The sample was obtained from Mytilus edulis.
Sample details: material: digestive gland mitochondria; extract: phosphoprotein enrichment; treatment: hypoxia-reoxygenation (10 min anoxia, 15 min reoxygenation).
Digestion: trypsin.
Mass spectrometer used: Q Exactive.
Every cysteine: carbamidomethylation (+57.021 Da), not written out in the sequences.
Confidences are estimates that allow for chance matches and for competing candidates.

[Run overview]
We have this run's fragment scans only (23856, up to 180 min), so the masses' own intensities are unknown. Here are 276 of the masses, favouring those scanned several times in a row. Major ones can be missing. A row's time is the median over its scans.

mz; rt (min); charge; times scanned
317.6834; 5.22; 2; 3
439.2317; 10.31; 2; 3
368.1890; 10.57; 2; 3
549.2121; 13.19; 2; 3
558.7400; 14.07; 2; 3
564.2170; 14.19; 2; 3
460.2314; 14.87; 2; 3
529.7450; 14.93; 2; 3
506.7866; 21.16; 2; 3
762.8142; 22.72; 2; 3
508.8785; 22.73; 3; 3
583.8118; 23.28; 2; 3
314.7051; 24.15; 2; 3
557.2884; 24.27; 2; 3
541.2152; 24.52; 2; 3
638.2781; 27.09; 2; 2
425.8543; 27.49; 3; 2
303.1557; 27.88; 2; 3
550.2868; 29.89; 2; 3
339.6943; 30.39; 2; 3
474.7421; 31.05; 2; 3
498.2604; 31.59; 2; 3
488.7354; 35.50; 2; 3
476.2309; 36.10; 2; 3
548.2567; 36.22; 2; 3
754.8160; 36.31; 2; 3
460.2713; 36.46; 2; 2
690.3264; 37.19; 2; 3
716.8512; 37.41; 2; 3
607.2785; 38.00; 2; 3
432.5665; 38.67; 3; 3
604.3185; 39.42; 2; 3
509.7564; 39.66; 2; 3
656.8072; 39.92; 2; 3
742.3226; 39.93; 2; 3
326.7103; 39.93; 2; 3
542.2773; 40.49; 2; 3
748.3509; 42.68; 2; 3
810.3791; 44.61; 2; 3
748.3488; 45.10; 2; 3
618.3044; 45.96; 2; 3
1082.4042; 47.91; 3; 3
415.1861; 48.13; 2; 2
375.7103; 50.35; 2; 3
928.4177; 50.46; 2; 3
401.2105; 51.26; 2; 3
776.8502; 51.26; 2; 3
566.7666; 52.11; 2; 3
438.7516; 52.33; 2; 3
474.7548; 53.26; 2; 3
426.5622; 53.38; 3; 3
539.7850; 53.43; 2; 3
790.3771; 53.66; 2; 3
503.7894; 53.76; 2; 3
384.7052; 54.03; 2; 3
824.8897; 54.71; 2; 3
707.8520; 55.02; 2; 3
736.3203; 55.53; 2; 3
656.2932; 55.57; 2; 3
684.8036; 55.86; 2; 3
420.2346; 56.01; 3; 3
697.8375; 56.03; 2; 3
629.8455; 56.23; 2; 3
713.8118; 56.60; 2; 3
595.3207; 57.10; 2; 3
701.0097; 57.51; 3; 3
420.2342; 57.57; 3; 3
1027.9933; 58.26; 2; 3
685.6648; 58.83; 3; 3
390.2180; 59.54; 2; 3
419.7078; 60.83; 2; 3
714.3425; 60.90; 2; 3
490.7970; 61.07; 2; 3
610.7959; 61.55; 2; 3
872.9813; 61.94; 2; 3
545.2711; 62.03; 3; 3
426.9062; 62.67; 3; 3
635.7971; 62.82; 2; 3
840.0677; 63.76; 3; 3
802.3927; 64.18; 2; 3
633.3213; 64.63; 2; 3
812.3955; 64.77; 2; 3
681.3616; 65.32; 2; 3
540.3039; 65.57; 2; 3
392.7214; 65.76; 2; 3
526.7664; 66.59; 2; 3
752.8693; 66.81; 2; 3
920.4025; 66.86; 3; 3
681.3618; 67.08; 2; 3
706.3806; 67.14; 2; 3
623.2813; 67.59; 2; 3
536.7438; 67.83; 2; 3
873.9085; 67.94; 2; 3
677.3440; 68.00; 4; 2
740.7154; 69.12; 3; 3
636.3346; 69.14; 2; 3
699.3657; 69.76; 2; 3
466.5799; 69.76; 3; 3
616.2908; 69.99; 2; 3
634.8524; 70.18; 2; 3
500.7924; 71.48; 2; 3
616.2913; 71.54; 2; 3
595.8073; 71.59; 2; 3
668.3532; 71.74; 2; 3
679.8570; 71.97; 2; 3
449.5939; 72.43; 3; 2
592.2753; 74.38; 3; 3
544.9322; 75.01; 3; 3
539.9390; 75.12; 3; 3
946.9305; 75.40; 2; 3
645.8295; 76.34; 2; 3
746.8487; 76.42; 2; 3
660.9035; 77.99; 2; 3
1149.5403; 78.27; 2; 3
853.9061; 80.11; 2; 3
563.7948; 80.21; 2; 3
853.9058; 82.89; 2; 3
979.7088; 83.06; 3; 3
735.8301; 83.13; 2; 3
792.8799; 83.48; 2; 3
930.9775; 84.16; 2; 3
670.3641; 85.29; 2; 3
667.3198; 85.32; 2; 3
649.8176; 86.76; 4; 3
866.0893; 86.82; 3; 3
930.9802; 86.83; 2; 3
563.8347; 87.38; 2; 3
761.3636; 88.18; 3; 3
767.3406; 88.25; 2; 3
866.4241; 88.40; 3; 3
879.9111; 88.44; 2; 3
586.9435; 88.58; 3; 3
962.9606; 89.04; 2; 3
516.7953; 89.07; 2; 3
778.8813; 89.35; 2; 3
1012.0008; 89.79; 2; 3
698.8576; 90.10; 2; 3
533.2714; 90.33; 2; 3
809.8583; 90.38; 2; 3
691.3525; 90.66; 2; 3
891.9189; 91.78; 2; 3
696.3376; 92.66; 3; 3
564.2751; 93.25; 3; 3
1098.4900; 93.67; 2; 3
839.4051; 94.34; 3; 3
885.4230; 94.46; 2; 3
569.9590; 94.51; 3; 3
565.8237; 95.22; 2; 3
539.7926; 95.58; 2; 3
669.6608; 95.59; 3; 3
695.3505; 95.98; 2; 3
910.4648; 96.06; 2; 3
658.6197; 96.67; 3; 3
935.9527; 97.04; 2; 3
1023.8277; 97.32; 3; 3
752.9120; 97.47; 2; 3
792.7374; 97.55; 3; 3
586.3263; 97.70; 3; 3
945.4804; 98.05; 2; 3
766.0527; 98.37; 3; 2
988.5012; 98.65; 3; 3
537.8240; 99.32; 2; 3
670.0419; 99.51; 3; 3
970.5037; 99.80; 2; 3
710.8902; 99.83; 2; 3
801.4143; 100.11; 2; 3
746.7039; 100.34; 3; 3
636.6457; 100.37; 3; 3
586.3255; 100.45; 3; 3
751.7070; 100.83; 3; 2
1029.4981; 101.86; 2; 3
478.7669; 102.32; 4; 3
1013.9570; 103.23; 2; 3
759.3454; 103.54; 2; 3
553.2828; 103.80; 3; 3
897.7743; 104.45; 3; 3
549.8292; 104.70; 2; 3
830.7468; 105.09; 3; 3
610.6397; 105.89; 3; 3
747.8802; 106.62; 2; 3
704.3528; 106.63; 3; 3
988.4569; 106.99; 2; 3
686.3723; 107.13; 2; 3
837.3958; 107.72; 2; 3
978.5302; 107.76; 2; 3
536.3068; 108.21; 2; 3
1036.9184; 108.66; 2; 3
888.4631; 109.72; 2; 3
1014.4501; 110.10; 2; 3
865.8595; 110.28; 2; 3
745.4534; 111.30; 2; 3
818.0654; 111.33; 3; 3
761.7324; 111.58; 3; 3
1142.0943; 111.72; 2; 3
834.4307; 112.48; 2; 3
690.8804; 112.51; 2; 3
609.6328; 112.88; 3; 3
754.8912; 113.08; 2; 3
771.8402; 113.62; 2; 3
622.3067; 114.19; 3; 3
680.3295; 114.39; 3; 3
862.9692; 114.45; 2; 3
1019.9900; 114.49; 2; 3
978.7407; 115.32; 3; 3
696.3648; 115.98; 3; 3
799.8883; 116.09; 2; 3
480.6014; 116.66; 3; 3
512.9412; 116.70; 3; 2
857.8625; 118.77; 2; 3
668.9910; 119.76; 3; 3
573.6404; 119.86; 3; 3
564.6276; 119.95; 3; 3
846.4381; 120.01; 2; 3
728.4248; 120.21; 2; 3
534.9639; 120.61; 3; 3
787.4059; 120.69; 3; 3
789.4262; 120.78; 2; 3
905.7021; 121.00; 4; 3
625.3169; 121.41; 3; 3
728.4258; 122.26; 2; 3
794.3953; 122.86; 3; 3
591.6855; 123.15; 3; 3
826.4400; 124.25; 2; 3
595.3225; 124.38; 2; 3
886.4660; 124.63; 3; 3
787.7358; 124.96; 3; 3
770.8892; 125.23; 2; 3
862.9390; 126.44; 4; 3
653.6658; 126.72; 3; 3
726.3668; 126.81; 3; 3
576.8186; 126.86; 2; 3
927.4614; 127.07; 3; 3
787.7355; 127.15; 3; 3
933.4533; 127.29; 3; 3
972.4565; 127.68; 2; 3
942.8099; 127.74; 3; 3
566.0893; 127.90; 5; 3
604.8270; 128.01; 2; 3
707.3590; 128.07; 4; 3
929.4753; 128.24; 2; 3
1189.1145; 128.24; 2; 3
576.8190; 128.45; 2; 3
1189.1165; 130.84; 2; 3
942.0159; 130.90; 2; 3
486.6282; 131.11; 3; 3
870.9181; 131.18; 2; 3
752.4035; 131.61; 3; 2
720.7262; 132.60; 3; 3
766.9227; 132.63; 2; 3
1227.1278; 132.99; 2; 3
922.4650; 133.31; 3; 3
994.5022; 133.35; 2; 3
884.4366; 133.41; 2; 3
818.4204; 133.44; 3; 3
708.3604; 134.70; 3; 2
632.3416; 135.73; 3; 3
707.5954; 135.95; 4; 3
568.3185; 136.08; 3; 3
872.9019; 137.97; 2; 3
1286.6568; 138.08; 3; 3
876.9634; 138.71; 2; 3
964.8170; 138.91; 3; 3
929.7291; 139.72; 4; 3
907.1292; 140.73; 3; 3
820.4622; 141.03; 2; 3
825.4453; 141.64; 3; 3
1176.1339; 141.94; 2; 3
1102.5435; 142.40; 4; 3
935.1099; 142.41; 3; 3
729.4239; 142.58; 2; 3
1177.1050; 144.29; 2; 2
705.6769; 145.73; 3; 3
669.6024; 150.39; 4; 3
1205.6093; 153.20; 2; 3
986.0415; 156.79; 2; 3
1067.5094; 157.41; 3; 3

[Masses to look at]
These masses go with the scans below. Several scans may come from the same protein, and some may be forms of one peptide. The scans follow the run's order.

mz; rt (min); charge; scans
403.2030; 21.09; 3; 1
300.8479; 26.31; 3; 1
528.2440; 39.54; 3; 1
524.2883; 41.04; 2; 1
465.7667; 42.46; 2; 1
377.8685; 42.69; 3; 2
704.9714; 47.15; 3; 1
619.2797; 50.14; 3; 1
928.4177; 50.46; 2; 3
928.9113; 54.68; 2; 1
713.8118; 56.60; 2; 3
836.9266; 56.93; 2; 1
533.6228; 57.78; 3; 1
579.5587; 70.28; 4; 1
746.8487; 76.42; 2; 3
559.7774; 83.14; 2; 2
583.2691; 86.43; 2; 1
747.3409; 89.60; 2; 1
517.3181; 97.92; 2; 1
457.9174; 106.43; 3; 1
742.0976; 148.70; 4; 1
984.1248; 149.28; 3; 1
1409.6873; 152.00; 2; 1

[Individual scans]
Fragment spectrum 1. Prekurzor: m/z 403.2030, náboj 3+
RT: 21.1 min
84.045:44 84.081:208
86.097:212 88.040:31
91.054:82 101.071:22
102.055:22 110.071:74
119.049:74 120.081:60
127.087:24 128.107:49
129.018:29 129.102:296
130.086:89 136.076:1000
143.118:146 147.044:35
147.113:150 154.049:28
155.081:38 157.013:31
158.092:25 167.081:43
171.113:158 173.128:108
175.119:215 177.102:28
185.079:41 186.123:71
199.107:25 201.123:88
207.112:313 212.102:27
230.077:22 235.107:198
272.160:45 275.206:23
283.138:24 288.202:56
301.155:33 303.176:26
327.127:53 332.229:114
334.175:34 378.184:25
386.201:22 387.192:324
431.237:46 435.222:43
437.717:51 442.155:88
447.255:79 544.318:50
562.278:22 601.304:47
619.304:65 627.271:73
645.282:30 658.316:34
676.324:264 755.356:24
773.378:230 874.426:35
Identified fragments: 147.113 -> y1 +K | 275.206 -> y2 +K | 332.229 -> y3 +G | 447.255 -> y4 +D | 562.278 -> y5 +D | 619.304 -> y6 +G | 676.324 -> y7 +G | 773.378 -> y8 +P | 387.192 -> y8++ | 874.426 -> y9 +T | 437.717 -> y9++ | 235.107 -> b2 +YA | 334.175 -> b3 +V | 435.222 -> b4 +T | 129.102 -> y1-H2O | 130.086 -> y1-NH3 | 658.316 -> y7-H2O | 378.184 -> y8-H2O++ | 207.112 -> a2 | 127.087 -> internal PG-CO | 143.118 -> internal AV-CO | 155.081 -> internal PG | 171.113 -> internal AV | 173.128 -> internal VT-CO | 186.123 -> internal GK | 199.107 -> internal TP | 201.123 -> internal VT | 212.102 -> internal PGG | 230.077 -> internal GGD | 272.160 -> internal AVT | 327.127 -> internal PGGD | 442.155 -> internal PGGDD | 84.081 -> immonium K-NH3 | 88.040 -> immonium D | 136.076 -> immonium Y
Interpretation: YAVTPGGDDGKK
Confidence: 99%
Also possible: none

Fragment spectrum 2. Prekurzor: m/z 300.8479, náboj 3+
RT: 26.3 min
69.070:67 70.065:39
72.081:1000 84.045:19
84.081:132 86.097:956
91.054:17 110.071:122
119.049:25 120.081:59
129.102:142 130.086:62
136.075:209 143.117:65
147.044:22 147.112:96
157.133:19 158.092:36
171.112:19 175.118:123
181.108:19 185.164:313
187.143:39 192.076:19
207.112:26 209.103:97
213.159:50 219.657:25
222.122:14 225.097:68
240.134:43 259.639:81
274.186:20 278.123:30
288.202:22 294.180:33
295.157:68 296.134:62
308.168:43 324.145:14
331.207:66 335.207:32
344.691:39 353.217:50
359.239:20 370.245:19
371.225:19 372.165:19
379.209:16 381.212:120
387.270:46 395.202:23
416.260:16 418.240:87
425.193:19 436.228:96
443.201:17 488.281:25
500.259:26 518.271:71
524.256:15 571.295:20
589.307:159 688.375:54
Identified fragments: 147.112 -> y1 +K | 294.180 -> y2 +F | 381.212 -> y3 +S | 518.271 -> y4 +H | 259.639 -> y4++ | 589.307 -> y5 +A | 295.157 -> y5++ | 688.375 -> y6 +V | 344.691 -> y6++ | 213.159 -> b2 +VI | 129.102 -> y1-H2O | 130.086 -> y1-NH3 | 500.259 -> y4-H2O | 571.295 -> y5-H2O | 185.164 -> a2 | 143.117 -> internal VA-CO | 171.112 -> internal VA | 181.108 -> internal AH-CO | 209.103 -> internal AH | 225.097 -> internal HS | 278.123 -> internal AHS-H2O | 296.134 -> internal AHS | 308.168 -> internal VAH | 372.165 -> internal HSF | 395.202 -> internal VAHS | 443.201 -> internal AHSF | 72.081 -> immonium V | 84.081 -> immonium K-NH3 | 86.097 -> immonium L/I | 110.071 -> immonium H | 120.081 -> immonium F
Interpretation: VIVAHSFK
Confidence: 99%
Also possible: none

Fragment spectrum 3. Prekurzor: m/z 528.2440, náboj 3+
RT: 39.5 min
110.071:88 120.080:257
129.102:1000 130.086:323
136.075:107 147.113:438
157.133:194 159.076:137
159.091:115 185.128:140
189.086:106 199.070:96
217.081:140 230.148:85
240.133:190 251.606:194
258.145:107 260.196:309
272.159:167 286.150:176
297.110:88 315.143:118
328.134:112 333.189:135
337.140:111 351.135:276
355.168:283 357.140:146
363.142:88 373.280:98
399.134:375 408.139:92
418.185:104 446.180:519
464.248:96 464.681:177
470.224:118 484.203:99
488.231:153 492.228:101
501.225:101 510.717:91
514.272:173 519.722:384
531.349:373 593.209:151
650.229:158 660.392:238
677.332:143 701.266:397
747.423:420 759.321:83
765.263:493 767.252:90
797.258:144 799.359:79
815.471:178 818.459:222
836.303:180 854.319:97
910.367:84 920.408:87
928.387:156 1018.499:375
Identified fragments: 147.113 -> y1 +K | 260.196 -> y2 +L | 373.280 -> y3 +L | 531.349 -> y5 +SA | 660.392 -> y6 +E | 747.423 -> y7 +S | 818.459 -> y8 +A | 286.150 -> b2 +RE | 446.180 -> b3 +C | 593.209 -> b4 +M[+15.9949] | 297.110 -> b4++ | 765.263 -> b6 +GD | 836.303 -> b7 +A | 129.102 -> y1-H2O | 130.086 -> y1-NH3 | 701.266 -> b6-CH4SO | 418.185 -> a3 | 272.159 -> internal SAL
Interpretation: RECM[+15.9949]GDASESALLK
Confidence: 99%
Also possible: none

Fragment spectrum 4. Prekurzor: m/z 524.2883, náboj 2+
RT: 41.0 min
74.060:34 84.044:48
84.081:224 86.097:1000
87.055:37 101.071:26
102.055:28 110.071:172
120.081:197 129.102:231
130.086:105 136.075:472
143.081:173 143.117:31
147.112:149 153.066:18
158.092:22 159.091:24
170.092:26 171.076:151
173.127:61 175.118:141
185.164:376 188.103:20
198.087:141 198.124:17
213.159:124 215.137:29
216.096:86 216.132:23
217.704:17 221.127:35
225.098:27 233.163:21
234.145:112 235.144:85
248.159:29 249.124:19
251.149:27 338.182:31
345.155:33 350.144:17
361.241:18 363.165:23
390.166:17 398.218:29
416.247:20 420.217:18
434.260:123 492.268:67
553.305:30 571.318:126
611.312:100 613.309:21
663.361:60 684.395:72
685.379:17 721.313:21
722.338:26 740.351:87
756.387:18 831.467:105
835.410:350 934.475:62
Identified fragments: -
Interpretation: unknown

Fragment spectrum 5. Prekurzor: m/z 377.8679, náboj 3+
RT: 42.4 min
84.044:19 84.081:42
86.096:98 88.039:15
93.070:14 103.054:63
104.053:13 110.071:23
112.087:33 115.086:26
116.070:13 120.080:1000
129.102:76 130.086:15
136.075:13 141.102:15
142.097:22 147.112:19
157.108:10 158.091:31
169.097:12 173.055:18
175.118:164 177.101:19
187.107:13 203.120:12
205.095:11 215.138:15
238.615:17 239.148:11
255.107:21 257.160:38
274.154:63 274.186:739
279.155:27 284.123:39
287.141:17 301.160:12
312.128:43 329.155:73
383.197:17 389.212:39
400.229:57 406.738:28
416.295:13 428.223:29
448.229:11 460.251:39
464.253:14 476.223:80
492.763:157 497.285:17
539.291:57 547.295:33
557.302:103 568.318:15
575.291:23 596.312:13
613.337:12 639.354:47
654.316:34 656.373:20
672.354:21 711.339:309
Identified fragments: 175.118 -> y1 +R | 274.186 -> y2 +V | 389.212 -> y3 +D | 460.251 -> y4 +A | 557.302 -> y5 +P | 279.155 -> y5++ | 656.373 -> y6 +V | 406.738 -> y7++ +R | 464.253 -> y8++ +D | 492.763 -> y9++ +G | 205.095 -> b2 +FG | 476.223 -> b4 +DR | 238.615 -> b4++ | 575.291 -> b5 +V | 157.108 -> y1-H2O | 158.091 -> y1-NH3 | 257.160 -> y2-NH3 | 539.291 -> y5-H2O | 177.101 -> a2 | 448.229 -> a4 | 547.295 -> a5 | 141.102 -> internal PA-CO | 169.097 -> internal PA | 173.055 -> internal GD | 284.123 -> internal PAD | 329.155 -> internal GDR | 428.223 -> internal GDRV | 88.039 -> immonium D | 112.087 -> immonium R-NH3 | 120.080 -> immonium F
Interpretation: FGDRVPADVR
Confidence: 99%
Also possible: none

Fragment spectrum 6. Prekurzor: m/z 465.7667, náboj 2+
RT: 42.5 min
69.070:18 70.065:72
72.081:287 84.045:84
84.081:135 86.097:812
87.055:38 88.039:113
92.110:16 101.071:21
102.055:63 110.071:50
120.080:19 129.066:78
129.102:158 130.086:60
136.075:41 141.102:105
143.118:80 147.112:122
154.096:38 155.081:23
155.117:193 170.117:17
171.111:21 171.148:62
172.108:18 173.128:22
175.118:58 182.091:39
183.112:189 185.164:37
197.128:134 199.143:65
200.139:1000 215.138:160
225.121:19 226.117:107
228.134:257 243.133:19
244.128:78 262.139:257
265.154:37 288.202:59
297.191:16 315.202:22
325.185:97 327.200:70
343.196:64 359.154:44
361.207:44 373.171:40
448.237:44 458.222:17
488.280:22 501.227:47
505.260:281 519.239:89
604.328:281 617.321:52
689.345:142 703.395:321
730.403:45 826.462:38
Identified fragments: 147.112 -> y1 +K | 262.139 -> y2 +D | 361.207 -> y3 +V | 448.237 -> y4 +S | 505.260 -> y5 +G | 604.328 -> y6 +V | 703.395 -> y7 +V | 228.134 -> b2 +NI | 327.200 -> b3 +V | 129.102 -> y1-H2O | 130.086 -> y1-NH3 | 244.128 -> y2-H2O | 343.196 -> y3-H2O | 87.055 -> a1 | 200.139 -> a2 | 171.148 -> internal VV-CO | 199.143 -> internal VV | 359.154 -> internal GSVD | 72.081 -> immonium V | 84.081 -> immonium K-NH3 | 86.097 -> immonium L/I | 88.039 -> immonium D
Interpretation: NIVVGSVDK
Confidence: 99%
Also possible: none

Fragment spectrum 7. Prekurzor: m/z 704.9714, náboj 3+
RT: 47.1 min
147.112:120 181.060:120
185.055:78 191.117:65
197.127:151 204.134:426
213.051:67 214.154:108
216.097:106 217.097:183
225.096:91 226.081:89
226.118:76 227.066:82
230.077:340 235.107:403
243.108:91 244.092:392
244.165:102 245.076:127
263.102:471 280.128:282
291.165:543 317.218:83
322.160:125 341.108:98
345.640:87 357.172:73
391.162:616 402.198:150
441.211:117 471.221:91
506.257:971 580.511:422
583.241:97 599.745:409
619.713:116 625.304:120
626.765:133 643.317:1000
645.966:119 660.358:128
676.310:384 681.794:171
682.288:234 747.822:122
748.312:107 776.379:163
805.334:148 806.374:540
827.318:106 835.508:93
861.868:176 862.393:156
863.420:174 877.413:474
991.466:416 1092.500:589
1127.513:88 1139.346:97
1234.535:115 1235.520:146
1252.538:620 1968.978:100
Identified fragments: 147.112 -> y1 +K | 204.134 -> y2 +G | 291.165 -> y3 +S | 506.257 -> y5 +SQ | 643.317 -> y6 +H | 322.160 -> y6++ | 806.374 -> y7 +Y | 877.413 -> y8 +A | 991.466 -> y9 +N | 1092.500 -> y10 +T | 1252.538 -> y11 +C | 626.765 -> y11++ | 747.822 -> y13++ +NQ | 805.334 -> y14++ +D | 861.868 -> y15++ +I | 263.102 -> b2 +FD | 391.162 -> b3 +Q | 402.198 -> y4-NH3 | 625.304 -> y6-H2O | 1234.535 -> y11-H2O | 1235.520 -> y11-NH3 | 681.794 -> y12-H2O++ | 682.288 -> y12-NH3++ | 235.107 -> a2 | 216.097 -> internal TN | 225.096 -> internal HS | 230.077 -> internal DN | 243.108 -> internal NQ | 244.092 -> internal DQ | 357.172 -> internal DQI | 471.221 -> internal QIDN
Interpretation: FDQIDNQCTNAYHSQSGK
Confidence: 99%
Also possible: none

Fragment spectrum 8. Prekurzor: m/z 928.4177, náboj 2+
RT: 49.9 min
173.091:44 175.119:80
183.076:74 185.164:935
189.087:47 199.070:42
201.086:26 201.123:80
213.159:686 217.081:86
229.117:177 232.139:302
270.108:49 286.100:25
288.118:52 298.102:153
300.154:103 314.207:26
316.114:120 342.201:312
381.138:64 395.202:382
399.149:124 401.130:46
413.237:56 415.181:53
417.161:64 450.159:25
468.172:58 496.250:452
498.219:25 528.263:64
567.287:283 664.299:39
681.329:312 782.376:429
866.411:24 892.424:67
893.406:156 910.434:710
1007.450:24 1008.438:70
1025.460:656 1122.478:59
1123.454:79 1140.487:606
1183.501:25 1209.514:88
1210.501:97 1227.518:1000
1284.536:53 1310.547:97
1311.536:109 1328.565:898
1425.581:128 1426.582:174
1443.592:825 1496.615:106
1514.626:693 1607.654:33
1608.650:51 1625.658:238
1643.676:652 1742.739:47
Identified fragments: 175.119 -> y1 +R | 232.139 -> y2 +G | 395.202 -> y3 +Y | 496.250 -> y4 +T | 567.287 -> y5 +A | 681.329 -> y6 +N | 782.376 -> y7 +T | 910.434 -> y8 +Q | 1025.460 -> y9 +D | 1140.487 -> y10 +D | 1227.518 -> y11 +S | 1328.565 -> y12 +T | 1443.592 -> y13 +D | 1514.626 -> y14 +A | 1643.676 -> y15 +E | 1742.739 -> y16 +V | 213.159 -> b2 +IV | 342.201 -> b3 +E | 413.237 -> b4 +A | 528.263 -> b5 +D | 664.299 -> y6-NH3 | 892.424 -> y8-H2O | 893.406 -> y8-NH3 | 1007.450 -> y9-H2O | 1008.438 -> y9-NH3 | 1122.478 -> y10-H2O | 1123.454 -> y10-NH3 | 1209.514 -> y11-H2O | 1210.501 -> y11-NH3 | 1310.547 -> y12-H2O | 1311.536 -> y12-NH3 | 1425.581 -> y13-H2O | 1496.615 -> y14-H2O | 1625.658 -> y15-H2O | 1607.654 -> b15-NH3 | 185.164 -> a2 | 314.207 -> a3 | 173.091 -> internal AT | 183.076 -> internal EA-H2O | 189.087 -> internal TS | 199.070 -> internal DT-H2O | 201.086 -> internal EA | 201.123 -> internal VE-CO | 217.081 -> internal DT | 229.117 -> internal VE | 270.108 -> internal ADT-H2O | 288.118 -> internal ADT | 298.102 -> internal EAD-H2O | 300.154 -> internal VEA | 316.114 -> internal EAD | 415.181 -> internal VEAD | 417.161 -> internal EADT | 1426.582 -> y13-H2O M+1 | 1608.650 -> b15-NH3 M+1
Interpretation: IVEADTSDDQTNATYGR
Confidence: 99%
Also possible: none

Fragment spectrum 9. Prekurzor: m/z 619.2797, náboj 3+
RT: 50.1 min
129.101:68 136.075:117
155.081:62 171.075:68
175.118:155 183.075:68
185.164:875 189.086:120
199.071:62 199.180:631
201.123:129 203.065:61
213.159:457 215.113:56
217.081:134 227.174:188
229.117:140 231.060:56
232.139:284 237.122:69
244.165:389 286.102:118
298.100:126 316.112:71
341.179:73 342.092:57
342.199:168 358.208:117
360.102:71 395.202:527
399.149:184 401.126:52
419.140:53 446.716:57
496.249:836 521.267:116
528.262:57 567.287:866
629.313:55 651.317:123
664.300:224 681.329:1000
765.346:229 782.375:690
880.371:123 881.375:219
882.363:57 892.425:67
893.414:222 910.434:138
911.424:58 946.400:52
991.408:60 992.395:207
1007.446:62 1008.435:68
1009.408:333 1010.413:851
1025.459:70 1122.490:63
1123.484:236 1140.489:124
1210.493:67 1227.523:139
Same neutral mass as scan 8, at another charge and at about the same time. The peaks in common include scan 8's y4, y5, y6, y7, y8, y9, y10 and y11.
Identified fragments: 175.118 -> y1 +R | 232.139 -> y2 +G | 395.202 -> y3 +Y | 496.249 -> y4 +T | 567.287 -> y5 +A | 681.329 -> y6 +N | 782.375 -> y7 +T | 910.434 -> y8 +Q | 1025.459 -> y9 +D | 1140.489 -> y10 +D | 1227.523 -> y11 +S | 213.159 -> b2 +IV | 342.199 -> b3 +E | 528.262 -> b5 +AD | 629.313 -> b6 +T | 946.400 -> b9 +SDD | 215.113 -> y2-NH3 | 664.300 -> y6-NH3 | 765.346 -> y7-NH3 | 892.425 -> y8-H2O | 893.414 -> y8-NH3 | 446.716 -> y8-H2O++ | 1007.446 -> y9-H2O | 1008.435 -> y9-NH3 | 1210.493 -> y11-NH3 | 185.164 -> a2 | 171.075 -> internal TS-H2O | 189.086 -> internal TS | 199.071 -> internal DT-H2O | 201.123 -> internal VE-CO | 203.065 -> internal SD | 217.081 -> internal DT | 229.117 -> internal VE | 231.060 -> internal DD | 298.100 -> internal EAD-H2O | 316.112 -> internal EAD | 419.140 -> internal DTSD | 136.075 -> immonium Y
Interpretation: IVEADTSDDQTNATYGR
Confidence: 99%
Also possible: none
Probable second peptide in the scan: IIEDDEYNPK/2 at m/z 618.29, with 227.174 -> b2 | 244.165 -> y2 | 358.208 -> y3 | 521.267 -> y4 | 1009.408 -> y8 | 1122.490 -> y9

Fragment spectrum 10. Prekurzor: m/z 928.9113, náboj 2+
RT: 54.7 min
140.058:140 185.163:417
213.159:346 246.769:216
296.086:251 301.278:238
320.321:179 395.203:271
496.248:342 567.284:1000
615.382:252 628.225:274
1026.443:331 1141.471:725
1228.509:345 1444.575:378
Relative to scan 8, the neutral mass is about 0.99 Da heavier. The peaks in common include that scan's b2, y3, y4 and y5. Shifted by that mass: that scan's y9 to 1026.443, y10 to 1141.471, y11 to 1228.509, y13 to 1444.575.
Identified fragments: 395.203 -> y3 +YGR | 496.248 -> y4 +T | 567.284 -> y5 +A | 1026.443 -> y9 | 1141.471 -> y10 +D | 1228.509 -> y11 +S | 1444.575 -> y13 +DT | 213.159 -> b2 +IV | 185.163 -> a2
Interpretation: IVEADTSDDQTN[+0.9840]ATYGR
Confidence: 95%
Also possible: none

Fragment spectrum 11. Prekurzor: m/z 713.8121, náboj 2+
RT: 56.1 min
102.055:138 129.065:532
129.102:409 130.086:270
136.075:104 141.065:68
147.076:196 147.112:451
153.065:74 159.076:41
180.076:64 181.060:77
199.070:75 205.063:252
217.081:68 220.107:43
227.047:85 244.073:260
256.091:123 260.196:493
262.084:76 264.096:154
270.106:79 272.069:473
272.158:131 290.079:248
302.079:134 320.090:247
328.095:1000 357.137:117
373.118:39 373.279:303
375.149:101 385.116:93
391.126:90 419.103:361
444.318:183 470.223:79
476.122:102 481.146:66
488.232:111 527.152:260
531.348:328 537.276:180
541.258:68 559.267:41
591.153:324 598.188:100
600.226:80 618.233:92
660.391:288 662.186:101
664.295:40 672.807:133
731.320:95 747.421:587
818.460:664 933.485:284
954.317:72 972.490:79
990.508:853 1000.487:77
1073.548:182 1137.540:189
Relative to scan 3, this peptide measures about 156.10 Da lighter. Shared peaks include scan 3's y1, y2, y3, y5, y6, y7 and y8. Shifted by that mass: that scan's b3 to 290.079 (b2 here).
Identified fragments: 147.112 -> y1 +K | 260.196 -> y2 +L | 373.279 -> y3 +L | 444.318 -> y4 +A | 531.348 -> y5 +S | 660.391 -> y6 +E | 747.421 -> y7 +S | 818.460 -> y8 +A | 933.485 -> y9 +D | 990.508 -> y10 +G | 1137.540 -> y11 +M[+15.9949] | 290.079 -> b2 +EC | 129.102 -> y1-H2O | 130.086 -> y1-NH3 | 972.490 -> y10-H2O | 1073.548 -> y11-CH4SO | 272.069 -> b2-H2O | 373.118 -> b3-CH4SO | 419.103 -> b3-H2O | 476.122 -> b4-H2O | 591.153 -> b5-H2O | 662.186 -> b6-H2O | 102.055 -> a1 | 262.084 -> a2 | 141.065 -> internal AS-H2O | 159.076 -> internal AS | 199.070 -> internal SE-H2O | 205.063 -> internal M[+15.9949]G | 217.081 -> internal SE | 272.158 -> internal SAL | 320.090 -> internal M[+15.9949]GD | 375.149 -> internal ASES | 391.126 -> internal M[+15.9949]GDA
Interpretation: ECM[+15.9949]GDASESALLK
Confidence: 99%
Also possible: none

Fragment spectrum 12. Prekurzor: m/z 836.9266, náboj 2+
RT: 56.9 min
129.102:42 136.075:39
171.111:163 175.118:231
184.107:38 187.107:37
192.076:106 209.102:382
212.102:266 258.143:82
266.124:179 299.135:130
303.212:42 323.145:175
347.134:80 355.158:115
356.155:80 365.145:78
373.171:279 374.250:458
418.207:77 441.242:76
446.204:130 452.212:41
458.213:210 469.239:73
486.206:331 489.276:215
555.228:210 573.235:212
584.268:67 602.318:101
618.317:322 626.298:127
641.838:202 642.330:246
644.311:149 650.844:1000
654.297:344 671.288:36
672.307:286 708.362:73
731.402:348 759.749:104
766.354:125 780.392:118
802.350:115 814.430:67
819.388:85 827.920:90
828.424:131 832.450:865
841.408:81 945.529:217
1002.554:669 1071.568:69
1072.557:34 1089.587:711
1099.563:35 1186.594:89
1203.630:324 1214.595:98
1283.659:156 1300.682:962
Identified fragments: 175.118 -> y1 +R | 303.212 -> y2 +K | 374.250 -> y3 +A | 489.276 -> y4 +D | 618.317 -> y5 +E | 731.402 -> y6 +I | 832.450 -> y7 +T | 945.529 -> y8 +L | 1002.554 -> y9 +G | 1089.587 -> y10 +S | 1203.630 -> y11 +N | 602.318 -> y11++ | 1300.682 -> y12 +P | 650.844 -> y12++ | 708.362 -> y13++ +D | 780.392 -> y15++ +GS | 171.111 -> b2 +LG | 258.143 -> b3 +S | 373.171 -> b4 +D | 584.268 -> b6 +PN | 841.408 -> b9 +SGL | 1071.568 -> y10-H2O | 1072.557 -> y10-NH3 | 1186.594 -> y11-NH3 | 1283.659 -> y12-NH3 | 641.838 -> y12-H2O++ | 642.330 -> y12-NH3++ | 355.158 -> b4-H2O | 452.212 -> b5-H2O | 827.920 -> precursor-H2O++ | 184.107 -> internal PN-CO | 212.102 -> internal PN | 299.135 -> internal PNS | 356.155 -> internal PNSG | 469.239 -> internal PNSGL | 828.424 -> precursor-H2O++ M+1
Interpretation: LGSDPNSGLTIEDAKR
Confidence: 99%
Also possible: none

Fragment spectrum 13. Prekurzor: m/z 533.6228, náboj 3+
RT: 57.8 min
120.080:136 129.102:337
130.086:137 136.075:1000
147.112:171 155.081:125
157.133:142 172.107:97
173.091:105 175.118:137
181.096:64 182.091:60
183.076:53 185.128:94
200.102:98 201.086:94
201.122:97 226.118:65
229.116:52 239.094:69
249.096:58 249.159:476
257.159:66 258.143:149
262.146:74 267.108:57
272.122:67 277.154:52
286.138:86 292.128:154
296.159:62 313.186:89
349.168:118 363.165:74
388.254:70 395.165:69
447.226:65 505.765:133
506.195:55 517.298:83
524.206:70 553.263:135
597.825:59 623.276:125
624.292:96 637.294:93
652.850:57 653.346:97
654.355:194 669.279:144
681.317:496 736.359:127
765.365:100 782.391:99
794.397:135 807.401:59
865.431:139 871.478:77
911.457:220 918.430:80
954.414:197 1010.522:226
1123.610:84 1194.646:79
Identified fragments: 147.112 -> y1 +K | 388.254 -> y3 +IQ | 517.298 -> y4 +E | 654.355 -> y5 +H | 911.457 -> y7 +EQ | 1010.522 -> y8 +V | 505.765 -> y8++ | 1123.610 -> y9 +I | 1194.646 -> y10 +A | 597.825 -> y10++ | 277.154 -> b2 +LY | 129.102 -> y1-H2O | 130.086 -> y1-NH3 | 257.159 -> y2-H2O | 258.143 -> y2-NH3 | 447.226 -> y7-H2O++ | 652.850 -> y11-H2O++ | 653.346 -> y11-NH3++ | 249.159 -> a2 | 157.133 -> internal AI-CO | 172.107 -> internal QA-CO | 185.128 -> internal AI | 200.102 -> internal QA | 201.122 -> internal VE-CO | 229.116 -> internal VE | 249.096 -> internal HE-H2O | 267.108 -> internal HE | 292.128 -> internal YQ | 313.186 -> internal QAI | 363.165 -> internal YQA | 395.165 -> internal EQH | 524.206 -> internal EQHE | 136.075 -> immonium Y
Interpretation: LYQAIVEQHEIQK
Confidence: 99%
Also possible: none

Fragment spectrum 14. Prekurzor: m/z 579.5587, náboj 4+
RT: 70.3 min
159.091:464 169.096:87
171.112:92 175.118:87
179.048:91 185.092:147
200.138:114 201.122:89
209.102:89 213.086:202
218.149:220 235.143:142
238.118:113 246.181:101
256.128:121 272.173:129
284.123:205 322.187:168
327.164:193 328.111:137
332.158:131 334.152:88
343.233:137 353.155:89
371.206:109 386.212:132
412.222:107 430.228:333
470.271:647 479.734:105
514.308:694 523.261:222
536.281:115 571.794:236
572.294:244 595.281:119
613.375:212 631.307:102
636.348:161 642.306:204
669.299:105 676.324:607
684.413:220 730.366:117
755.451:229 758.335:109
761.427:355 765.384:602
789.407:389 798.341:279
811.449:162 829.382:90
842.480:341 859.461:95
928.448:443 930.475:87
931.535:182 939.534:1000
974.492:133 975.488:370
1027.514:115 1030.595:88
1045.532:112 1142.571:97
Identified fragments: 514.308 -> y4 | 613.375 -> y5 +V | 684.413 -> y6 +A | 755.451 -> y7 +A | 842.480 -> y8 +S | 939.534 -> y9 +P | 470.271 -> y9++ | 171.112 -> b2 +AV | 523.261 -> b5 +SHQ | 636.348 -> b6 +L | 765.384 -> b7 +E | 928.448 -> b8 +Y | 1027.514 -> b9 +V | 238.118 -> internal PSA-H2O | 256.128 -> internal PSA | 327.164 -> internal PSAA | 353.155 -> internal SHQ
Interpretation: AVSHQLEYVYSVPSAAVPNRK
Confidence: 99%
Also possible: none

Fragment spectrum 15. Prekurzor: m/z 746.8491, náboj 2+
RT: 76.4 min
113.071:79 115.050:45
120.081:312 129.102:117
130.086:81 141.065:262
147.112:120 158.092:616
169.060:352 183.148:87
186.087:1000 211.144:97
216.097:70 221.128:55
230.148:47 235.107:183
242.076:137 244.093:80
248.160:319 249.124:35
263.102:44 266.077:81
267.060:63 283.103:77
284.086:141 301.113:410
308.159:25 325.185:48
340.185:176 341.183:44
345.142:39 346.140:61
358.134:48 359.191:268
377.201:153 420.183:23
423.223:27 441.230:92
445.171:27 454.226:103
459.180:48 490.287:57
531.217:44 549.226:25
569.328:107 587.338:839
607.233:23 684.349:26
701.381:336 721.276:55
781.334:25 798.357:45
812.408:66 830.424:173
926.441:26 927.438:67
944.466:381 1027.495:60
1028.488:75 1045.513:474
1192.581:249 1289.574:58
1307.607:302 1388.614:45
Identified fragments: 147.112 -> y1 +K | 248.160 -> y2 +T | 377.201 -> y3 +E | 490.287 -> y4 +L | 587.338 -> y5 +P | 701.381 -> y6 +N | 830.424 -> y7 +E | 944.466 -> y8 +N | 1045.513 -> y9 +T | 1192.581 -> y10 +F | 1307.607 -> y11 +D | 186.087 -> b2 +NA | 301.113 -> b3 +D | 549.226 -> b5 +FT | 129.102 -> y1-H2O | 130.086 -> y1-NH3 | 230.148 -> y2-H2O | 359.191 -> y3-H2O | 569.328 -> y5-H2O | 684.349 -> y6-NH3 | 812.408 -> y7-H2O | 927.438 -> y8-NH3 | 1027.495 -> y9-H2O | 1028.488 -> y9-NH3 | 169.060 -> b2-NH3 | 283.103 -> b3-H2O | 284.086 -> b3-NH3 | 531.217 -> b5-H2O | 158.092 -> a2 | 183.148 -> internal PL-CO | 211.144 -> internal PL | 216.097 -> internal TN | 221.128 -> internal FT-CO | 235.107 -> internal DF-CO | 244.093 -> internal NE | 249.124 -> internal FT | 263.102 -> internal DF | 325.185 -> internal NPL | 340.185 -> internal PLE | 345.142 -> internal TNE | 358.134 -> internal NEN | 441.230 -> internal PLET | 454.226 -> internal ENPL | 459.180 -> internal TNEN | 120.081 -> immonium F
Interpretation: NADFTNENPLETK
Confidence: 99%
Also possible: none

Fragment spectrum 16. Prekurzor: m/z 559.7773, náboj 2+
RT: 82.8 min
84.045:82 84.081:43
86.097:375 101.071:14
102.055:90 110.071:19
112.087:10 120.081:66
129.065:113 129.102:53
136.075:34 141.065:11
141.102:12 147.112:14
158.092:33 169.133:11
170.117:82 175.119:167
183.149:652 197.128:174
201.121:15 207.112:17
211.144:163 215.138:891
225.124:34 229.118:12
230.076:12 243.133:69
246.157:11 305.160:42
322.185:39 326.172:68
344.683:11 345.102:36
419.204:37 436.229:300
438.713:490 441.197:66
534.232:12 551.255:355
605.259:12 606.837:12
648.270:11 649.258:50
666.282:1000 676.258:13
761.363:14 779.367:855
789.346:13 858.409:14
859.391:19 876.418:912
Identified fragments: 175.119 -> y1 +R | 322.185 -> y2 +F | 436.229 -> y3 +N | 551.255 -> y4 +D | 666.282 -> y5 +D | 779.367 -> y6 +L | 876.418 -> y7 +P | 438.713 -> y7++ | 243.133 -> b2 +EI | 158.092 -> y1-NH3 | 305.160 -> y2-NH3 | 419.204 -> y3-NH3 | 534.232 -> y4-NH3 | 648.270 -> y5-H2O | 649.258 -> y5-NH3 | 761.363 -> y6-H2O | 858.409 -> y7-H2O | 859.391 -> y7-NH3 | 225.124 -> b2-H2O | 102.055 -> a1 | 215.138 -> a2 | 183.149 -> internal IP-CO | 201.121 -> internal LD-CO | 211.144 -> internal IP | 229.118 -> internal LD | 230.076 -> internal DN | 326.172 -> internal PLD | 345.102 -> internal DDN | 441.197 -> internal PLDD | 84.045 -> immonium E-H2O | 86.097 -> immonium L/I | 112.087 -> immonium R-NH3 | 120.081 -> immonium F
Interpretation: EIPLDDNFR
Confidence: 99%
Also possible: none

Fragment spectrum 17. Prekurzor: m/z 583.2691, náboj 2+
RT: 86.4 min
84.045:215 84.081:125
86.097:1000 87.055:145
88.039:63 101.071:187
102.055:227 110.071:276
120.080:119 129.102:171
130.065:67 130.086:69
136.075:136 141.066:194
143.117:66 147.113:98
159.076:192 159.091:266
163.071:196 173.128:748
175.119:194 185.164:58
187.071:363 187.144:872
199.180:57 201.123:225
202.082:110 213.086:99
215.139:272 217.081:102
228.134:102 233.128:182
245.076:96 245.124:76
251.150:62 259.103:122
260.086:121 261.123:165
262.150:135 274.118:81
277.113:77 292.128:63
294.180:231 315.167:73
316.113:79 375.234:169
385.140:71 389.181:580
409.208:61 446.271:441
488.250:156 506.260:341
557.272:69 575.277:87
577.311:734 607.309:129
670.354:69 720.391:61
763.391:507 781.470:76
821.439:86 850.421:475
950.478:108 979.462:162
Identified fragments: 175.119 -> y1 +R | 262.150 -> y2 +S | 375.234 -> y3 +L | 446.271 -> y4 +A | 577.311 -> y5 +M | 763.391 -> y6 +W | 850.421 -> y7 +S | 979.462 -> y8 +E | 187.071 -> b2 +AD | 316.113 -> b3 +E | 245.124 -> y2-NH3 | 159.076 -> a2 | 84.045 -> immonium E-H2O | 86.097 -> immonium L/I | 88.039 -> immonium D | 102.055 -> immonium E | 159.091 -> immonium W
Interpretation: ADESWMALSR
Confidence: 99%
Also possible: none

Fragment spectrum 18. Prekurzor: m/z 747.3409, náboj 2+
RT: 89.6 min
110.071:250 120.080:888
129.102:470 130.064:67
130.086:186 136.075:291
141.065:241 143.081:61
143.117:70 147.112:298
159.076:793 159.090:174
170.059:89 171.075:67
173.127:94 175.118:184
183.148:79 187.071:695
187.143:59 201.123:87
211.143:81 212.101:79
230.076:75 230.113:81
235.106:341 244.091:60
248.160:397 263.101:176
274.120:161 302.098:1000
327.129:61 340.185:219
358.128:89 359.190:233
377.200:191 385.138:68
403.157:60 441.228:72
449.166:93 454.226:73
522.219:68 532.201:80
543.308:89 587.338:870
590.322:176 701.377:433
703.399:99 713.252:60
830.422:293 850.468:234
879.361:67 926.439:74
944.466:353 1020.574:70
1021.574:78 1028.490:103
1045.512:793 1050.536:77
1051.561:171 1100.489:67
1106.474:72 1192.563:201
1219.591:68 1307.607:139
Against scan 15, the neutral mass is about 0.98 Da heavier. The peaks in common include that scan's y2, y3, y5, y6, y7, y8, y9 and y11. Moved by the same mass: that scan's b2 to 187.071, b3 to 302.098.
Identified fragments: 147.112 -> y1 +K | 248.160 -> y2 +T | 377.200 -> y3 +E | 587.338 -> y5 +PL | 701.377 -> y6 +N | 830.422 -> y7 +E | 944.466 -> y8 +N | 1045.512 -> y9 +T | 1307.607 -> y11 +DF | 187.071 -> b2 +N[+0.9840]A | 302.098 -> b3 +D | 449.166 -> b4 +F | 129.102 -> y1-H2O | 130.086 -> y1-NH3 | 359.190 -> y3-H2O | 1028.490 -> y9-NH3 | 532.201 -> b5-H2O | 159.076 -> a2 | 183.148 -> internal PL-CO | 211.143 -> internal PL | 212.101 -> internal NP | 235.106 -> internal DF-CO | 244.091 -> internal NE | 263.101 -> internal DF | 340.185 -> internal PLE | 454.226 -> internal ENPL | 120.080 -> immonium F
Interpretation: N[+0.9840]ADFTNENPLETK
Confidence: 98%
Also possible: none

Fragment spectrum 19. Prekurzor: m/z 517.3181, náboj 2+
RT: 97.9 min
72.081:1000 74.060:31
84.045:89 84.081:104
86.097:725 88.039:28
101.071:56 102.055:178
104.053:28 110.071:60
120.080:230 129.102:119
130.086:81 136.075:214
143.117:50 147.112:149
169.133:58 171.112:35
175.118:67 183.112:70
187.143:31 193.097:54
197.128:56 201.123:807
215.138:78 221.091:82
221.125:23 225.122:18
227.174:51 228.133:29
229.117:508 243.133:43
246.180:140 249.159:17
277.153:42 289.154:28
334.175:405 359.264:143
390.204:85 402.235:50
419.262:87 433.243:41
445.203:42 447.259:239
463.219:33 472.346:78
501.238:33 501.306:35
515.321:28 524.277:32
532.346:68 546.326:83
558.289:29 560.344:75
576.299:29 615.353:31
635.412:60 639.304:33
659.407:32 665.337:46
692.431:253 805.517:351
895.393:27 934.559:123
Identified fragments: 147.112 -> y1 +K | 246.180 -> y2 +V | 359.264 -> y3 +L | 472.346 -> y4 +L | 635.412 -> y5 +Y | 692.431 -> y6 +G | 805.517 -> y7 +L | 934.559 -> y8 +E | 229.117 -> b2 +VE | 129.102 -> y1-H2O | 130.086 -> y1-NH3 | 201.123 -> a2 | 143.117 -> internal LG-CO | 171.112 -> internal LG | 193.097 -> internal GY-CO | 215.138 -> internal EL-CO | 221.091 -> internal GY | 225.122 -> internal EL-H2O | 227.174 -> internal LL | 243.133 -> internal EL | 249.159 -> internal YL-CO | 277.153 -> internal YL | 334.175 -> internal LGY | 447.259 -> internal LGYL | 463.219 -> internal ELGY | 72.081 -> immonium V | 84.045 -> immonium E-H2O | 84.081 -> immonium K-NH3 | 86.097 -> immonium L/I | 102.055 -> immonium E | 136.075 -> immonium Y
Interpretation: VELGYLLVK
Confidence: 99%
Also possible: none

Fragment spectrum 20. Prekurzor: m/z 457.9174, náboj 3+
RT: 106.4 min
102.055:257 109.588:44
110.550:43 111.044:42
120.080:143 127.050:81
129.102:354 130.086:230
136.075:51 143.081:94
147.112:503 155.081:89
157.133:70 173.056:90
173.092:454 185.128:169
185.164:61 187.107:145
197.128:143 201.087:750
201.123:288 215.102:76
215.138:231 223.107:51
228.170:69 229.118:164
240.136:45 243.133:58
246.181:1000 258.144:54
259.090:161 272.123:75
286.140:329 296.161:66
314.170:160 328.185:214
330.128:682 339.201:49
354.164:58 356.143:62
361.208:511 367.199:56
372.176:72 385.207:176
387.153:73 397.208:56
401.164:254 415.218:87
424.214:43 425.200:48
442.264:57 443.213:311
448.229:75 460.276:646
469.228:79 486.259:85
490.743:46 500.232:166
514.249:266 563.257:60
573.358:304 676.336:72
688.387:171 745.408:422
Identified fragments: 147.112 -> y1 +K | 246.181 -> y2 +V | 361.208 -> y3 +D | 460.276 -> y4 +V | 573.358 -> y5 +I | 688.387 -> y6 +D | 745.408 -> y7 +G | 201.087 -> b2 +AE | 330.128 -> b3 +E | 443.213 -> b4 +I | 514.249 -> b5 +A | 129.102 -> y1-H2O | 130.086 -> y1-NH3 | 228.170 -> y2-H2O | 442.264 -> y4-H2O | 425.200 -> b4-H2O | 173.092 -> a2 | 415.218 -> a4 | 157.133 -> internal IA-CO | 173.056 -> internal GD | 185.128 -> internal IA | 187.107 -> internal VD-CO | 201.123 -> internal DI-CO | 215.102 -> internal VD | 215.138 -> internal EI-CO | 229.118 -> internal DI | 243.133 -> internal EI | 259.090 -> internal EE | 286.140 -> internal LGD | 296.161 -> internal EIA-H2O | 314.170 -> internal EIA | 328.185 -> internal DIV | 354.164 -> internal EEI-H2O | 372.176 -> internal EEI | 385.207 -> internal GDIV | 102.055 -> immonium E
Interpretation: AEEIALGDIVDVK
Confidence: 99%
Also possible: none

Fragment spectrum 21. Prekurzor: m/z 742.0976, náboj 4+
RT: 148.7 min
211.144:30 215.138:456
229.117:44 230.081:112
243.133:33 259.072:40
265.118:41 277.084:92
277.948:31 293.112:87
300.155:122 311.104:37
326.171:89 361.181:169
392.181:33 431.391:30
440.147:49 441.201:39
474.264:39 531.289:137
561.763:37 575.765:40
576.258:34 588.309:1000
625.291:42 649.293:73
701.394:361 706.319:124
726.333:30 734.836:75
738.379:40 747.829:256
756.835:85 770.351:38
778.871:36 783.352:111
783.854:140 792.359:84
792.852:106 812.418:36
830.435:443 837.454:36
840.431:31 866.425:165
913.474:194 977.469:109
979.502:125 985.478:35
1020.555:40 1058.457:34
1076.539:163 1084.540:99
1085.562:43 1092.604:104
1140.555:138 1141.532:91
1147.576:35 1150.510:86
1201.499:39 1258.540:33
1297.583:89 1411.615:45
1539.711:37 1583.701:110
Identified fragments: 361.181 -> y3 +GER | 474.264 -> y4 +L | 531.289 -> y5 +G | 588.309 -> y6 +G | 701.394 -> y7 +L | 830.435 -> y8 +E | 977.469 -> y9 +M[+15.9949] | 243.133 -> b2 +EI | 1539.711 -> b12 | 770.351 -> b12++ | 812.418 -> y8-H2O | 913.474 -> y9-CH4SO | 1076.539 -> y10-CH4SO | 561.763 -> y10-H2O++ | 1147.576 -> y11-CH4SO | 215.138 -> a2 | 211.144 -> internal IP | 229.117 -> internal LD | 259.072 -> internal M[+15.9949]E-H2O | 265.118 -> internal EY-CO | 277.084 -> internal M[+15.9949]E | 293.112 -> internal EY | 300.155 -> internal ELG | 311.104 -> internal YM[+15.9949] | 326.171 -> internal PLD | 440.147 -> internal YM[+15.9949]E
Interpretation: EIPLDDNFREYFNTAYM[+15.9949]ELGGLGER
Confidence: 90%
Also possible: none

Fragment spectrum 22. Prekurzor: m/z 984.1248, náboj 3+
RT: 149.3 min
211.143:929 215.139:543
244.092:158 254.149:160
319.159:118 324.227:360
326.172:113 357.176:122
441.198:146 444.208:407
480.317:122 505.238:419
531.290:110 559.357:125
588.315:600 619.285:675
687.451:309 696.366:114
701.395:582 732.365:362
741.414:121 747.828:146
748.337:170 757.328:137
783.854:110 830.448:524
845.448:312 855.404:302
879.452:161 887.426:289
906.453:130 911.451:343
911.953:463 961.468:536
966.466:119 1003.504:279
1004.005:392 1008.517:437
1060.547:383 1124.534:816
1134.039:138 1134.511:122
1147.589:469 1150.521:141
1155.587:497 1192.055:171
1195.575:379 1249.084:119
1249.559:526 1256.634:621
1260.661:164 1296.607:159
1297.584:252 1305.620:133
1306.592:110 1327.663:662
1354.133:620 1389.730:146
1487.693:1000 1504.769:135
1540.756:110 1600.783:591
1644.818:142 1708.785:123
Identified fragments: 531.290 -> y5 | 588.315 -> y6 +G | 701.395 -> y7 +L | 830.448 -> y8 +E | 961.468 -> y9 +M | 1124.534 -> y10 +Y | 1195.575 -> y11 +A | 1296.607 -> y12 +T | 1134.511 -> y19++ | 1192.055 -> y20++ +D | 1249.559 -> y21++ +D | 1297.584 -> y22-NH3++ | 215.139 -> a2 | 324.227 -> internal IPL | 326.172 -> internal PLD | 357.176 -> internal ELGG | 441.198 -> internal PLDD
Interpretation: EIPLDDNFREYFN[+0.9840]TAYMELGGLGER
Confidence: 45%
Also possible: EIPLDDN[+0.9840]FREYFNTAYMELGGLGER (25%); EIPLDDNFREYFNTAYMELGGLGER at M+1 (10%); something else (20%)

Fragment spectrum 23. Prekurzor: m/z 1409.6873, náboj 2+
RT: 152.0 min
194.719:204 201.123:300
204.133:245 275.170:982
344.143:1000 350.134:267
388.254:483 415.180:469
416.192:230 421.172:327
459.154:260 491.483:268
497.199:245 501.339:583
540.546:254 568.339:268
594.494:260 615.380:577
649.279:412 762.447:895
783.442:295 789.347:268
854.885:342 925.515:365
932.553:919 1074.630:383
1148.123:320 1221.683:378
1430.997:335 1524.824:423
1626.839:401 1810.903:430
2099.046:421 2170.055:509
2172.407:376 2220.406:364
Identified fragments: 204.133 -> y2 +GK | 275.170 -> y3 +A | 388.254 -> y4 +L | 501.339 -> y5 +L | 615.380 -> y6 +N | 762.447 -> y7 +F | 932.553 -> y9 +GL | 1074.630 -> y11 +AA | 1221.683 -> y12 +F | 2099.046 -> y21 | 2170.055 -> y22 +A | 344.143 -> b3 +DID | 415.180 -> b4 +A | 649.279 -> b6 +YA | 201.123 -> a2 | 350.134 -> internal DAY | 421.172 -> internal DAYA
Interpretation: DIDAYAASNSGQ[+0.9840]TSSQFAAGLFNLLAGK
Confidence: 30%
Also possible: DIDAYAASNSGQTSSQFAAGLFNLLAGK at M+1 (25%); DIDAYAASNSGQTSSQ[+0.9840]FAAGLFNLLAGK (20%); DIDAYAASN[+0.9840]SGQTSSQFAAGLFNLLAGK (20%)

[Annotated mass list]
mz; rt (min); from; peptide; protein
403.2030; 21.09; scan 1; YAVTPGGDDGKK; Sodium/potassium-transporting ATPase subunit alpha (A0A8S3QQF6)
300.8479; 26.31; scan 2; VIVAHSFK; Sodium/potassium-transporting ATPase subunit alpha (A0A8S3QQF6)
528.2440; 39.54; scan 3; RECM[+15.9949]GDASESALLK; Sodium/potassium-transporting ATPase subunit alpha (A0A8S3QQF6)
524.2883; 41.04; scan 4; unlabelled; -
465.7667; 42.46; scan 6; NIVVGSVDK; H5p (J9QWJ4)
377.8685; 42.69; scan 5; FGDRVPADVR; Sodium/potassium-transporting ATPase subunit alpha (A0A8S3QQF6)
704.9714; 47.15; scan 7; FDQIDNQCTNAYHSQSGK; H5p (J9QWJ4)
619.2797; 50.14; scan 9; IVEADTSDDQTNATYGR; Sodium/potassium-transporting ATPase subunit alpha (A0A8S3QQF6)
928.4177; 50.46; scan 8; IVEADTSDDQTNATYGR; Sodium/potassium-transporting ATPase subunit alpha (A0A8S3QQF6)
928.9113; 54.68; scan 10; IVEADTSDDQTN[+0.9840]ATYGR; Sodium/potassium-transporting ATPase subunit alpha (A0A8S3QQF6)
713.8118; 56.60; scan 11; ECM[+15.9949]GDASESALLK; Sodium/potassium-transporting ATPase subunit alpha (A0A8S3QQF6)
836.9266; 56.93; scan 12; LGSDPNSGLTIEDAKR; Sodium/potassium-transporting ATPase subunit alpha (A0A8S3QQF6)
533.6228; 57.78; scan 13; LYQAIVEQHEIQK; H5p (J9QWJ4)
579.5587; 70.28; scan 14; AVSHQLEYVYSVPSAAVPNRK; H5p (J9QWJ4)
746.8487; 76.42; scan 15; NADFTNENPLETK; Sodium/potassium-transporting ATPase subunit alpha (A0A8S3QQF6)
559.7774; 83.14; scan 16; EIPLDDNFR; Sodium/potassium-transporting ATPase subunit alpha (A0A8S3QQF6)
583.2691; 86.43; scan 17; ADESWMALSR; Sodium/potassium-transporting ATPase subunit alpha (A0A8S3QQF6)
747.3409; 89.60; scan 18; N[+0.9840]ADFTNENPLETK; Sodium/potassium-transporting ATPase subunit alpha (A0A8S3QQF6)
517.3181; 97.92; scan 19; VELGYLLVK; H5p (J9QWJ4)
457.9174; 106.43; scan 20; AEEIALGDIVDVK; Sodium/potassium-transporting ATPase subunit alpha (A0A8S3QQF6)
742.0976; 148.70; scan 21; EIPLDDNFREYFNTAYM[+15.9949]ELGGLGER; Sodium/potassium-transporting ATPase subunit alpha (A0A8S3QQF6)
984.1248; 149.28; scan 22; EIPLDDNFREYFN[+0.9840]TAYMELGGLGER (only a guess); Sodium/potassium-transporting ATPase subunit alpha (A0A8S3QQF6), if the peptide is right
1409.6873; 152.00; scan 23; DIDAYAASNSGQ[+0.9840]TSSQFAAGLFNLLAGK (modification uncertain); H5p (J9QWJ4)

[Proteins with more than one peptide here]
- Scans 1, 2, 3, 5, 8, 9, 10, 11, 12, 15, 16, 17, 18, 20 and 21: 12 peptides of Sodium/potassium-transporting ATPase subunit alpha (MEDL_12632, A0A8S3QQF6). These scans cover residues 20-31, 65-80, 192-222, 238-250, 407-433, 455-468 and 537-561 of its 1033 residues. Scan 22 may belong here too.
- Scans 6, 7, 13, 14, 19 and 23: 6 peptides of H5p (J9QWJ4). These scans cover residues 49-69, 87-99, 133-141, 165-210 and 247-255 of its 357 residues.